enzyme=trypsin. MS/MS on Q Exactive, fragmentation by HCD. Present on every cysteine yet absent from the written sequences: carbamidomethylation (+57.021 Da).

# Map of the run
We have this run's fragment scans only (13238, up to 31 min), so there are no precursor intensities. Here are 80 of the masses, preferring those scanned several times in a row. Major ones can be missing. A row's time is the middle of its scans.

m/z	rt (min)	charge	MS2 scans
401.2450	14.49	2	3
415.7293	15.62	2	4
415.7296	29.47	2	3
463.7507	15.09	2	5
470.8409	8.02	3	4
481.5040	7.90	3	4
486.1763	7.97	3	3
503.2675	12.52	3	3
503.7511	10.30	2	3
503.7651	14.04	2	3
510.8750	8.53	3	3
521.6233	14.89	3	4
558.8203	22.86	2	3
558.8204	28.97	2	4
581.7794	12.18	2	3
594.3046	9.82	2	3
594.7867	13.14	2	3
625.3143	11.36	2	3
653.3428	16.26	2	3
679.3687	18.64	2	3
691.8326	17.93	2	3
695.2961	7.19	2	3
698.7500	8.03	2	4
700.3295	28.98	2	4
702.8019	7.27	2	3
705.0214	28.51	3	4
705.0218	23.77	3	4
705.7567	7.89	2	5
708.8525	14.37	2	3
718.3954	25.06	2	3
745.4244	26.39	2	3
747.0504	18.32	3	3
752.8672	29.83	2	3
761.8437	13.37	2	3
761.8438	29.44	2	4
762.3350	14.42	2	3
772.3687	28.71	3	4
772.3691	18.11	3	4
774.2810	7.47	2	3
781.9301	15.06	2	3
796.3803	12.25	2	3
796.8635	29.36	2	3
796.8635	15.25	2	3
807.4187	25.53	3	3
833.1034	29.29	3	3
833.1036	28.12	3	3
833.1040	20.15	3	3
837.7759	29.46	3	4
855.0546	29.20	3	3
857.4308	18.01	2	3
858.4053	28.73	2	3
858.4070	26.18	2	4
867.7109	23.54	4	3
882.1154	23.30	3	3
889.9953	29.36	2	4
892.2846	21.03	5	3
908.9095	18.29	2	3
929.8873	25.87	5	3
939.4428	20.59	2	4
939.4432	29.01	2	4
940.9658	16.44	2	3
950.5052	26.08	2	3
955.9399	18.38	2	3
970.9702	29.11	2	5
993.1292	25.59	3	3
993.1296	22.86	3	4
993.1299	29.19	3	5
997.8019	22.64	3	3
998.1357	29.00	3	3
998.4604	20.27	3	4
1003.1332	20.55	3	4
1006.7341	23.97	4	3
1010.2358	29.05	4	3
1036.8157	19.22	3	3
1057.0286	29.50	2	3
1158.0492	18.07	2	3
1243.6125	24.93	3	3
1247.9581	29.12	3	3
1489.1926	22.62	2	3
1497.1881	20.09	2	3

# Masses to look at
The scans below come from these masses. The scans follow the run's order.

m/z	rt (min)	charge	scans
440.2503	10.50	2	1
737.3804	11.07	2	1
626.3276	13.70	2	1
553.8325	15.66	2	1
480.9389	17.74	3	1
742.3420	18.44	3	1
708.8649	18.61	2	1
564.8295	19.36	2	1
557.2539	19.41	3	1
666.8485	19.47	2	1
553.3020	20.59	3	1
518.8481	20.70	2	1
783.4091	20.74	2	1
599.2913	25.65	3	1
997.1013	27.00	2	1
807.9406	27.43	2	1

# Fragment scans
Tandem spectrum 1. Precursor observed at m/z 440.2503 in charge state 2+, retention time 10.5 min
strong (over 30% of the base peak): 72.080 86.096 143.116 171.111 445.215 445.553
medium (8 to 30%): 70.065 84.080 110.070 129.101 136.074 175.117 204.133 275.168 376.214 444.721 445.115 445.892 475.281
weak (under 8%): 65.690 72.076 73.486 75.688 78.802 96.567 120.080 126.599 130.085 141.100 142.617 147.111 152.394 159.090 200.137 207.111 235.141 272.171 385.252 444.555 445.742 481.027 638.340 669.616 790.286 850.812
Match: VAAYVTAGK [99%]
Peak assignments: imm(V) = 72.080, imm(K-NH3) = 84.080, y1-H2O = 129.101, y1-NH3 = 130.085, imm(Y) = 136.074, a2 = 143.116, y1 = 147.111, b2 = 171.111, y2 = 204.133, y3 = 275.168, y4 = 376.214, y5 = 475.281, y6 = 638.340

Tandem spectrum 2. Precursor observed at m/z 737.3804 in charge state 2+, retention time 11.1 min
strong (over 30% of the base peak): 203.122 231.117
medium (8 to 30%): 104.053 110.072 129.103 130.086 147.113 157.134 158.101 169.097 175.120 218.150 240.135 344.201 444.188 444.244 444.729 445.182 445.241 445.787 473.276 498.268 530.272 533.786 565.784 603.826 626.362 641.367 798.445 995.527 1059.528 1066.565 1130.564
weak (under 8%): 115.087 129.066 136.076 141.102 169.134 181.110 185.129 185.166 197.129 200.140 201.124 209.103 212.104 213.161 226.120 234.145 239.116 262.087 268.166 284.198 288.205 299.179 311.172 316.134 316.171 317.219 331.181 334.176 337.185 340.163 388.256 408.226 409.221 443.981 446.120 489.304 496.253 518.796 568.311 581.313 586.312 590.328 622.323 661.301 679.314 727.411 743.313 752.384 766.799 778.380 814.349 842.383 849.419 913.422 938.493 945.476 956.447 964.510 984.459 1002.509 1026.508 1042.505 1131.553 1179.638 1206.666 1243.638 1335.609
Match: MVIAGGM(ox)ATHTAVAK [99%]
Peak assignments: imm(M) = 104.053, imm(H) = 110.072, int AG = 129.066, y1-H2O = 129.103, y1-NH3 = 130.086, y1 = 147.113, int IA-CO = 157.134, int IA = 185.129, int VI-CO = 185.166, y2-H2O = 200.140, y2-NH3 = 201.124, a2 = 203.122, int VI = 213.161, y2 = 218.150, b2 = 231.117, int TH = 239.116, int GGM(ox) = 262.087, int VIA = 284.198, y3 = 317.219, int THT = 340.163, b3 = 344.201, y4 = 388.256, int HTAV = 409.221, y5 = 489.304, y11-CH4SO 2+ = 498.268, y11 2+ = 530.272, y12-CH4SO 2+ = 533.786, y12 2+ = 565.784, y13-CH4SO 2+ = 590.328, y13 2+ = 622.323, y6 = 626.362, y7 = 727.411, y8 = 798.445, y9 = 945.476, y11-CH4SO = 995.527, y10 = 1002.509, y11-NH3 = 1042.505, y11 = 1059.528, y12-CH4SO = 1066.565, y12 = 1130.564, y13 = 1243.638

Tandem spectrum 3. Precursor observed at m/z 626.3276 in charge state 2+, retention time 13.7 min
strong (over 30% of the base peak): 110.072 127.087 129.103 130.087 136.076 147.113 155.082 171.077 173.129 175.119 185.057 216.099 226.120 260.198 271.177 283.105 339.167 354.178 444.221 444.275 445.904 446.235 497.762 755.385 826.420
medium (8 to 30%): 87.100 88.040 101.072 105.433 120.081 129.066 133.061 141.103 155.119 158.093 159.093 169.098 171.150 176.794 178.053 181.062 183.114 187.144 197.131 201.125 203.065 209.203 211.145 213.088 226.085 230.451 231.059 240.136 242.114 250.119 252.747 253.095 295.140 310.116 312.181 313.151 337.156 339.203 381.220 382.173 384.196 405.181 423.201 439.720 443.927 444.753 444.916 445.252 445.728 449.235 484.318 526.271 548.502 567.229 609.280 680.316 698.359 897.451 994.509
Match: none found

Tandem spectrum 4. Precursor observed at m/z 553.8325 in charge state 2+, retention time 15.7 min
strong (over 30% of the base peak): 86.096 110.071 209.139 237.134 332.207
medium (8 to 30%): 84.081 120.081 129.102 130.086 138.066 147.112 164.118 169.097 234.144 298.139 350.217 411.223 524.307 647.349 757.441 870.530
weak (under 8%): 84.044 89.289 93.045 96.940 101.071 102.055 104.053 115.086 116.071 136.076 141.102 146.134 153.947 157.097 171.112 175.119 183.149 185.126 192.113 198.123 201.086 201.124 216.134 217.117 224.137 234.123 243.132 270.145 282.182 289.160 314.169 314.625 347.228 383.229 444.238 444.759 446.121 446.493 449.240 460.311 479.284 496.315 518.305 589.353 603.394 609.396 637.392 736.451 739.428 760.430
Match: HVLPAELLSK [99%]
Peak assignments: imm(E-H2O) = 84.044, imm(K-NH3) = 84.081, imm(L/I) = 86.096, imm(E) = 102.055, imm(H) = 110.071, y1-H2O = 129.102, y1-NH3 = 130.086, int PA-CO = 141.102, y1 = 147.112, int PA = 169.097, int AE = 201.086, int LS = 201.124, a2 = 209.139, y2-H2O = 216.134, y2-NH3 = 217.117, y2 = 234.144, b2 = 237.134, int EL = 243.132, int LPA = 282.182, int PAE = 298.139, int AEL = 314.169, b3-H2O = 332.207, y3 = 347.228, b3 = 350.217, int LPAE = 411.223, y4 = 460.311, b5 = 518.305, int PAELL = 524.307, y5 = 589.353, b6 = 647.349, y7-H2O = 739.428, y7 = 757.441, b7 = 760.430, y8 = 870.530

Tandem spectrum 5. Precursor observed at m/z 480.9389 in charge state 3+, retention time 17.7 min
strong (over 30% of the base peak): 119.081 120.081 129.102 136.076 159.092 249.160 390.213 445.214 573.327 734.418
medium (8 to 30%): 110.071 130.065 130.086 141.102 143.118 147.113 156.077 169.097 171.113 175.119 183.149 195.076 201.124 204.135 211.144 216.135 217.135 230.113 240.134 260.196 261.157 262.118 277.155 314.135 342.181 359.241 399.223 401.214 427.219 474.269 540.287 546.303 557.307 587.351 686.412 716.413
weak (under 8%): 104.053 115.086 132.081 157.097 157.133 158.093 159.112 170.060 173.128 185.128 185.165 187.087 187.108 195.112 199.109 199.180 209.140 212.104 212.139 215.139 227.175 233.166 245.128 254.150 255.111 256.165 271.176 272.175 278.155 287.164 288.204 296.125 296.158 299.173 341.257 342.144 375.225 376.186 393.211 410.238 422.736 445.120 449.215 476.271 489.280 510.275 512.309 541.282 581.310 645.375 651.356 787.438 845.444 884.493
Match: SKPPFPAAVGVWGK [99%]
Peak assignments: imm(F) = 120.081, y1-H2O = 129.102, y1-NH3 = 130.086, y1 = 147.113, b3 2+ = 157.097, imm(W) = 159.092, y2-NH3 = 187.108, b2-NH3 = 199.109, y2 = 204.135, b2 = 216.135, int PAA = 240.134, int VGV = 256.165, b3-NH3 = 296.158, int AAVG = 299.173, int PPF = 342.181, y3 = 390.213, b4-NH3 = 393.211, b4 = 410.238, y4 = 489.280, int PPFPA = 510.275, b5-NH3 = 540.287, y5 = 546.303, b5 = 557.307, int PPFPAA = 581.310, y6 = 645.375, y7 = 716.413, y8 = 787.438, y9 = 884.493

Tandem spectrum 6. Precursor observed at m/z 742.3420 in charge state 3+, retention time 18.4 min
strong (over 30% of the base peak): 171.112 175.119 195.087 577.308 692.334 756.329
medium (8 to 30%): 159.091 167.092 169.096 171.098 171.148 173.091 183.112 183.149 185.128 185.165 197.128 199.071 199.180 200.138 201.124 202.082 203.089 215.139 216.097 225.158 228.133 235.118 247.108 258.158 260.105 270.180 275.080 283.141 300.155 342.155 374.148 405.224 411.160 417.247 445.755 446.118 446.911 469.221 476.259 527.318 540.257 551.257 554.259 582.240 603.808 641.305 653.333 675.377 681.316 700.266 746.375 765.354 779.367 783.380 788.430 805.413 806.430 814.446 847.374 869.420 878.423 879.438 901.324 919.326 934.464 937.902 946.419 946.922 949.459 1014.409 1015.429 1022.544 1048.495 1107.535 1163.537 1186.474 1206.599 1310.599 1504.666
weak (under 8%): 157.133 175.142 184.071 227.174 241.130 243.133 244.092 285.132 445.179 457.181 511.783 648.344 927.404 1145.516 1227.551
Match: AVVCNIGHFDNEIDTAFM(ox)R [99%]
Peak assignments: b2 = 171.112, y1 = 175.119, b3 = 270.180, y3-CH4SO = 405.224, y3 = 469.221, y4-CH4SO = 476.259, y4 = 540.257, y5-CH4SO = 577.308, y5 = 641.305, y6-CH4SO = 692.334, y6 = 756.329, y7-CH4SO = 805.413, y7 = 869.420, y8-CH4SO = 934.464, y9-CH4SO = 1048.495, b11 = 1227.551, y11-CH4SO = 1310.599, y13-CH4SO = 1504.666

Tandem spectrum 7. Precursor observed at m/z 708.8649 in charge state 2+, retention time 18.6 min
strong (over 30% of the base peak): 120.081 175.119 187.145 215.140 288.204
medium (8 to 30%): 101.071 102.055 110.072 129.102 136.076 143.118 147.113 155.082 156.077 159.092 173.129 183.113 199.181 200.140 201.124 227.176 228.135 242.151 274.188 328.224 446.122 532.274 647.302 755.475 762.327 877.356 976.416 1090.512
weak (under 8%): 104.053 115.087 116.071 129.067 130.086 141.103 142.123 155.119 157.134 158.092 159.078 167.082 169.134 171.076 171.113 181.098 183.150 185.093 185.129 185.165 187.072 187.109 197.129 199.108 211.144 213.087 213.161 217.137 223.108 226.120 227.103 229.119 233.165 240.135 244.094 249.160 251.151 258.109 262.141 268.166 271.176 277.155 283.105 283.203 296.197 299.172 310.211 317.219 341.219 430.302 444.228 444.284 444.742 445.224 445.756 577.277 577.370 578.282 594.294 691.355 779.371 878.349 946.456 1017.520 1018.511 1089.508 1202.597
Match: not identified

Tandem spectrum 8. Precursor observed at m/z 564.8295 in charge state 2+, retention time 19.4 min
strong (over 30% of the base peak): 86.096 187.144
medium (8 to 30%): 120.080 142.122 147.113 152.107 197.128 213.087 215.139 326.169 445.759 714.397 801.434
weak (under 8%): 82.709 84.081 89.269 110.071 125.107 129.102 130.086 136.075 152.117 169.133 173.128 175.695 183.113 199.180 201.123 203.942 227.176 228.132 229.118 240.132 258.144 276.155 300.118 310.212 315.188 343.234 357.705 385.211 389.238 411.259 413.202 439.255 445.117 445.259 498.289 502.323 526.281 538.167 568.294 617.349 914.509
Match: LTISPDLLEK [95%]
Peak assignments: imm(K-NH3) = 84.081, imm(L/I) = 86.096, y1-H2O = 129.102, y1-NH3 = 130.086, y1 = 147.113, int IS-CO = 173.128, int IS-H2O = 183.113, a2 = 187.144, b2-H2O = 197.128, int LL-CO = 199.180, int IS = 201.123, int PD = 213.087, b2 = 215.139, int LL = 227.176, int DL = 229.118, y2-H2O = 258.144, y2 = 276.155, int SPD = 300.118, b3-H2O = 310.212, int PDL = 326.169, y6 2+ = 357.705, y3 = 389.238, int ISPD = 413.202, int PDLL = 439.255, y4 = 502.323, int PDLLE = 568.294, y5 = 617.349, y6 = 714.397, y7 = 801.434, y8 = 914.509

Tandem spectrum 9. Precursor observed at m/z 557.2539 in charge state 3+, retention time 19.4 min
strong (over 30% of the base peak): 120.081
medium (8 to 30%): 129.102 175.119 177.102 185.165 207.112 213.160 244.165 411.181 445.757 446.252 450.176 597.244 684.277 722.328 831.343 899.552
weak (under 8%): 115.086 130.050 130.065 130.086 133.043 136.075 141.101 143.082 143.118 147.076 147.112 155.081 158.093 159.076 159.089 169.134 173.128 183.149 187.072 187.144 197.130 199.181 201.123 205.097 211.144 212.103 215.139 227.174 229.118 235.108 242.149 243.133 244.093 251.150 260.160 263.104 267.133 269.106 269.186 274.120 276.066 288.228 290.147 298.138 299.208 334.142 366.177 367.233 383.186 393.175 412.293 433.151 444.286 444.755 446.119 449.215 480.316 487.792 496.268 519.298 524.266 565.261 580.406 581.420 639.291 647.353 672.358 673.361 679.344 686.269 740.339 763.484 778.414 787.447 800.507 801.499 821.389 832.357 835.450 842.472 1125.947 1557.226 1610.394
Match: AAMHLDTVFSFCDR [99%]
Peak assignments: a2 = 115.086, imm(F) = 120.081, imm(C(cam)) = 133.043, b2 = 143.082, y1-NH3 = 158.093, y1 = 175.119, b3 = 274.120, y2 = 290.147, int HLD = 366.177, a4 = 383.186, b4 = 411.181, y3-NH3 = 433.151, y3 = 450.176, a5 = 496.268, b5 = 524.266, y4 = 597.244, b6 = 639.291, y5 = 684.277, b7-H2O = 722.328, b7 = 740.339, y6 = 831.343

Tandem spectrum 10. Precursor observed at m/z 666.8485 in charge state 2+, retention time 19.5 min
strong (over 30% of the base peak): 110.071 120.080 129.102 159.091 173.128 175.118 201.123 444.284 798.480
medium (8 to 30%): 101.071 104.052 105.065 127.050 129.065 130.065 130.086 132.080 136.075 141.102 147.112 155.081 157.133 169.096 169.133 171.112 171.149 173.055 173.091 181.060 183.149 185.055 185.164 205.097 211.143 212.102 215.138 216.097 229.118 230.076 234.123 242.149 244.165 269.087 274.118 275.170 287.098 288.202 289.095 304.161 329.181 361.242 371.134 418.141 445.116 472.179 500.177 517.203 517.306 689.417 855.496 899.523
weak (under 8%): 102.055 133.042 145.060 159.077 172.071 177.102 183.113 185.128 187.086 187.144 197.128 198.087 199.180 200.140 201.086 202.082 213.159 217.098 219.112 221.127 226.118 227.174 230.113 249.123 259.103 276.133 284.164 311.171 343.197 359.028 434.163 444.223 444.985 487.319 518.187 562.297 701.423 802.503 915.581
Match: N(deam)GNFTPALTQLR [75%]; else NGN(deam)FTPALTQLR [20%]
Peak assignments (top candidate): imm(Q) = 101.071, imm(F) = 120.080, a2 = 145.060, b2 = 173.055, y1 = 175.118, a3 = 259.103, b3-H2O = 269.087, b3 = 287.098, y2 = 288.202, int LTQ = 343.197, b4 = 434.163, b5-H2O = 517.203, y4 = 517.306, b5-NH3 = 518.187, y6 = 701.423, y7 = 798.480, y8 = 899.523

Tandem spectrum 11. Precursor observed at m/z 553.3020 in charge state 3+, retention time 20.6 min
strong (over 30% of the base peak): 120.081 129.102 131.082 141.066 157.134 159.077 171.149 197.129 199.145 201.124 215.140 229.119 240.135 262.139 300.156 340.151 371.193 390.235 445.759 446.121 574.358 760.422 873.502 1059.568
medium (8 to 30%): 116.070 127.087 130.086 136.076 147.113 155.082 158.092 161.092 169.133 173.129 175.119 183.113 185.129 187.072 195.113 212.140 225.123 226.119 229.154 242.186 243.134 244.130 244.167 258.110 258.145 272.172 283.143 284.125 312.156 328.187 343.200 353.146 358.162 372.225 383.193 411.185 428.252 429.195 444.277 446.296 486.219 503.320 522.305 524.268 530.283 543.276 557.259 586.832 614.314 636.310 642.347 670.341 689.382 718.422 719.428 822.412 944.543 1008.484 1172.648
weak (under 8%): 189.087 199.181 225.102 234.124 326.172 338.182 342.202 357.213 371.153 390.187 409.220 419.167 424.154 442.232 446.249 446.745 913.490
Match: GTVVELDALADAIKDK [90%]
Peak assignments: y1-H2O = 129.102, y1-NH3 = 130.086, a2 = 131.082, b2-H2O = 141.066, y1 = 147.113, b2 = 159.077, b3-H2O = 240.135, y2-H2O = 244.130, int ADA = 258.110, b3 = 258.145, y2 = 262.139, int LDA = 300.156, int VVE = 328.187, int ELD-H2O = 340.151, int VEL = 342.202, b4 = 357.213, int ELD = 358.162, int DALA = 371.193, y3-H2O = 372.225, y3 = 390.235, y8-H2O 2+ = 428.252, y4 = 503.320, y10 2+ = 530.283, y5 = 574.358, y11 2+ = 586.832, y12-H2O 2+ = 642.347, y6 = 689.382, y7 = 760.422, y8 = 873.502, y9 = 944.543, y10 = 1059.568, y11 = 1172.648

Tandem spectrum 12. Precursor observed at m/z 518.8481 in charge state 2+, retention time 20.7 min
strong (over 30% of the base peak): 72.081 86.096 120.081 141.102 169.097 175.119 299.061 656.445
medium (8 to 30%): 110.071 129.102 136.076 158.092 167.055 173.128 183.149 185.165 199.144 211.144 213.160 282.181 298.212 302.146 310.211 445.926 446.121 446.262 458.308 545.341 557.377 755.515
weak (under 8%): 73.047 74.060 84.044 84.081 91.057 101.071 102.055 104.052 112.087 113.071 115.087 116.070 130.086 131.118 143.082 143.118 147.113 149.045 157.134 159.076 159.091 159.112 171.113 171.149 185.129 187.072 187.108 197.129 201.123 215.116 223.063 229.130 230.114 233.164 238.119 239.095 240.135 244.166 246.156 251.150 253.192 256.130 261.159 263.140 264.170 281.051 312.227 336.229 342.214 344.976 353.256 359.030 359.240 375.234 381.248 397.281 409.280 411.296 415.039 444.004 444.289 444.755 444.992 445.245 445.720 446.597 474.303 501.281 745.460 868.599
Match: APLVVVVIAR [99%]
Peak assignments: imm(V) = 72.081, imm(L/I) = 86.096, imm(R-NH3) = 112.087, a2 = 141.102, int IA-CO = 157.134, y1-NH3 = 158.092, b2 = 169.097, int VV-CO = 171.149, y1 = 175.119, int PL-CO = 183.149, int IA = 185.129, int LV-CO = 185.165, int VV = 199.144, int PL = 211.144, int LV = 213.160, y2-NH3 = 229.130, y2 = 246.156, b3-H2O = 264.170, b3 = 282.181, int VVV = 298.212, int PLV = 310.211, int LVV = 312.227, y3-NH3 = 342.214, a4 = 353.256, y3 = 359.240, b4 = 381.248, int VVVV = 397.281, int PLVV = 409.280, int LVVV = 411.296, y4 = 458.308, y5 = 557.377, y6 = 656.445, y7 = 755.515, y8 = 868.599

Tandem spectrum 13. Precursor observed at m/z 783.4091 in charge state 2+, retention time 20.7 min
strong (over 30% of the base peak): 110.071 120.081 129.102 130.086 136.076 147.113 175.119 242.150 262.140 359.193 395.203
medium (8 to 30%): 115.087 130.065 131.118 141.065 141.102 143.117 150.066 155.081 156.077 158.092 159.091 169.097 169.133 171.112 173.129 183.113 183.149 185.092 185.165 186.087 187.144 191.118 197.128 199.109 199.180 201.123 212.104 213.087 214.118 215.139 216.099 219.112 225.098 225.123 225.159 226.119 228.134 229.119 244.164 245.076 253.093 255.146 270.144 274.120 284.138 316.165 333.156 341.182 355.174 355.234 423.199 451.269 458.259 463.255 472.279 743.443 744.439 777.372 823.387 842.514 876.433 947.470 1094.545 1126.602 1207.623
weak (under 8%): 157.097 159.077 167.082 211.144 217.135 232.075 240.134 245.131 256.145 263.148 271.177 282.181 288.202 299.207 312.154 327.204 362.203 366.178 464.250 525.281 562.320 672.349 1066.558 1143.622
Match: GLDHPWAVAFLPDK [99%]
Peak assignments: imm(H) = 110.071, imm(F) = 120.081, y1-H2O = 129.102, y1-NH3 = 130.086, a2 = 143.117, y1 = 147.113, imm(W) = 159.091, b2 = 171.112, y2 = 262.140, y3-H2O = 341.182, int PWA = 355.174, y3 = 359.193, int LDH = 366.178, a4 = 395.203, b4 = 423.199, y4 = 472.279, int PWAVA = 525.281, int PWAVAF = 672.349, b7 = 777.372, b8 = 876.433, b9 = 947.470, b10 = 1094.545, y10-NH3 = 1126.602, y10 = 1143.622, b11 = 1207.623
Apparently also in the isolation window: IQLVGDDLFVTNTK (2+), giving b2 = 242.150, b3 = 355.234, y3 = 362.203, y4 = 463.255, y5 = 562.320

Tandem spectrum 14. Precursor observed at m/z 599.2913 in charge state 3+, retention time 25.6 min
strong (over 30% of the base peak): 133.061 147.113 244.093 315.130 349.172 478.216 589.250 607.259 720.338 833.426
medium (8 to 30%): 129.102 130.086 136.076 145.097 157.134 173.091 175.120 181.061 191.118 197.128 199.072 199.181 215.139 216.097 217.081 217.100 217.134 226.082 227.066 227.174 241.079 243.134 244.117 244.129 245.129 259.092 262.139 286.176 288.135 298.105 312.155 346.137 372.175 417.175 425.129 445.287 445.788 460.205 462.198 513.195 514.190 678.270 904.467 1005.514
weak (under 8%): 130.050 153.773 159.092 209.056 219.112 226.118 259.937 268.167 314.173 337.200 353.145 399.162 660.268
Match: DQAFSELTALIEESDK [99%]
Peak assignments: y1-H2O = 129.102, y1-NH3 = 130.086, int TA-CO = 145.097, y1 = 147.113, int TA = 173.091, int AF-CO = 191.118, int LT-H2O = 197.128, int SE-H2O = 199.072, int LI-CO = 199.181, int LT = 215.139, a2 = 216.097, int SE = 217.081, int AF = 219.112, b2-H2O = 226.082, b2-NH3 = 227.066, int LI = 227.174, int EL = 243.134, b2 = 244.093, y2-H2O = 244.129, int EE = 259.092, y2 = 262.139, int LTA-H2O = 268.167, int LTA = 286.176, b3-NH3 = 298.105, b3 = 315.130, y3 = 349.172, int IEE = 372.175, y4-H2O = 460.205, b4 = 462.198, y4 = 478.216, y5-H2O = 589.250, y5 = 607.259, b6-H2O = 660.268, b6 = 678.270, y6 = 720.338, y7 = 833.426, y8 = 904.467, y9 = 1005.514

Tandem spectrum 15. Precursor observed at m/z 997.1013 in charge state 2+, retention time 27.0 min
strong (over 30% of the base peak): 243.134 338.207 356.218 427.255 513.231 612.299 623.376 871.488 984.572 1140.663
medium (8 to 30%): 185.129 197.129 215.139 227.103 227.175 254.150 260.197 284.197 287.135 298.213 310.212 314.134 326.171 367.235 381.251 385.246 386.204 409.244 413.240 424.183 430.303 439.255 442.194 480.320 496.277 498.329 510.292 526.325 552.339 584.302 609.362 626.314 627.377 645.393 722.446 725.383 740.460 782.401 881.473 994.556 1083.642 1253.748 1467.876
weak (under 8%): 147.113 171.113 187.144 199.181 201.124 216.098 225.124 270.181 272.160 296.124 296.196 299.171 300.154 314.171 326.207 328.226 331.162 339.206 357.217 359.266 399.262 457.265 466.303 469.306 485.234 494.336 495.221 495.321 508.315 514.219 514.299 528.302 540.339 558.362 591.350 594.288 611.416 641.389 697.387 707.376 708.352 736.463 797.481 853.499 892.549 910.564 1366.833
Match: EILAVTLLGVIPESQAVLK [99%]
Peak assignments: y1 = 147.113, int AV = 171.113, int LA = 185.129, int IL-CO = 199.181, int VT = 201.124, a2 = 215.139, int SQ = 216.098, b2-H2O = 225.124, int PE = 227.103, int IL = 227.175, b2 = 243.134, int AVT-H2O = 254.150, y2 = 260.197, int LGV = 270.181, int AVT = 272.160, int LAV = 284.197, int SQA = 287.135, int PES-H2O = 296.124, int ILA = 298.213, int QAV = 299.171, int VIP = 310.212, int PES = 314.134, a3 = 328.226, b3-H2O = 338.207, b3 = 356.218, y3 = 359.266, int GVIP = 367.235, int LAVT = 385.246, int SQAV = 386.204, a4 = 399.262, b4-H2O = 409.244, b4 = 427.255, y4 = 430.303, int VIPE = 439.255, int PESQ = 442.194, a5 = 498.329, b5-H2O = 508.315, int PESQA = 513.231, b5 = 526.325, y5 = 558.362, b6-H2O = 609.362, int PESQAV = 612.299, b6 = 627.377, y6 = 645.393, b7-H2O = 722.446, b7 = 740.460, y8 = 871.488, b9-H2O = 892.549, b9 = 910.564, y9 = 984.572, y10 = 1083.642, y11 = 1140.663, y12 = 1253.748, y13 = 1366.833, y14 = 1467.876

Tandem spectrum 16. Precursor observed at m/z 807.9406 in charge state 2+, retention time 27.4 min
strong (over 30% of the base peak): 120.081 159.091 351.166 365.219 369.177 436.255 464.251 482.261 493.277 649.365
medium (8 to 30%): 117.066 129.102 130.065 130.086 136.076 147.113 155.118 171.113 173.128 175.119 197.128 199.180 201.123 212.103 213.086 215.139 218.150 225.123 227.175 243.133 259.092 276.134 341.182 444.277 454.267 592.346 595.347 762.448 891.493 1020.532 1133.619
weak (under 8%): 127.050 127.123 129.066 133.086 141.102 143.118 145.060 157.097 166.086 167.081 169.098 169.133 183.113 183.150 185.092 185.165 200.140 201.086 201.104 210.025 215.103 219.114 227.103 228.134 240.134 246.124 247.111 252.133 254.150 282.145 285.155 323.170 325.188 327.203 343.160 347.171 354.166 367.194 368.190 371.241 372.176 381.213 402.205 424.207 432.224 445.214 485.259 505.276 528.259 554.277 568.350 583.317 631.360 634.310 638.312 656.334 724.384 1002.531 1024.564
Match: (pyro)-QLGSIIEELGVGAFAK [99%]
Peak assignments: int GS-CO = 117.066, imm(F) = 120.081, int GS-H2O = 127.050, int GA = 129.066, y1-H2O = 129.102, y1-NH3 = 130.086, int LG-CO = 143.118, int GS = 145.060, y1 = 147.113, int GV = 157.097, int LG = 171.113, a2 = 197.128, int II-CO = 199.180, y2-H2O = 200.140, y2-NH3 = 201.123, int IE-CO = 215.139, y2 = 218.150, int AF = 219.114, b2 = 225.123, int II = 227.175, int VGA = 228.134, int IE = 243.133, a3 = 254.150, int EE = 259.092, int GAF = 276.134, b3 = 282.145, int GVGA = 285.155, int LGVG = 327.203, a4 = 341.182, int GAFA = 347.171, b4-H2O = 351.166, int IEE-H2O = 354.166, y3 = 365.219, b4 = 369.177, int IEE = 372.176, y4 = 436.255, a5 = 454.267, b5-H2O = 464.251, b5 = 482.261, int IIEE = 485.259, y5 = 493.277, y6 = 592.346, b6 = 595.347, y7 = 649.365, b7 = 724.384, y8 = 762.448, y9 = 891.493, y10-H2O = 1002.531, y10 = 1020.532, y11 = 1133.619

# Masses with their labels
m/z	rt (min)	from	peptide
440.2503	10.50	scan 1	VAAYVTAGK
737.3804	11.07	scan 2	MVIAGGM(ox)ATHTAVAK
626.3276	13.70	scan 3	not assigned
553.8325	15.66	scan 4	HVLPAELLSK
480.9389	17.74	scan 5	SKPPFPAAVGVWGK
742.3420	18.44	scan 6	AVVCNIGHFDNEIDTAFM(ox)R
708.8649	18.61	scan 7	not assigned
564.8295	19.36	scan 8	LTISPDLLEK
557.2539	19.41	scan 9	AAMHLDTVFSFCDR
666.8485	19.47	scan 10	N(deam)GNFTPALTQLR (site uncertain)
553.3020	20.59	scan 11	GTVVELDALADAIKDK
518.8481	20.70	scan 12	APLVVVVIAR
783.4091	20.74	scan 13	GLDHPWAVAFLPDK
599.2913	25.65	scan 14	DQAFSELTALIEESDK
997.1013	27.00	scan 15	EILAVTLLGVIPESQAVLK
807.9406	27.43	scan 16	(pyro)-QLGSIIEELGVGAFAK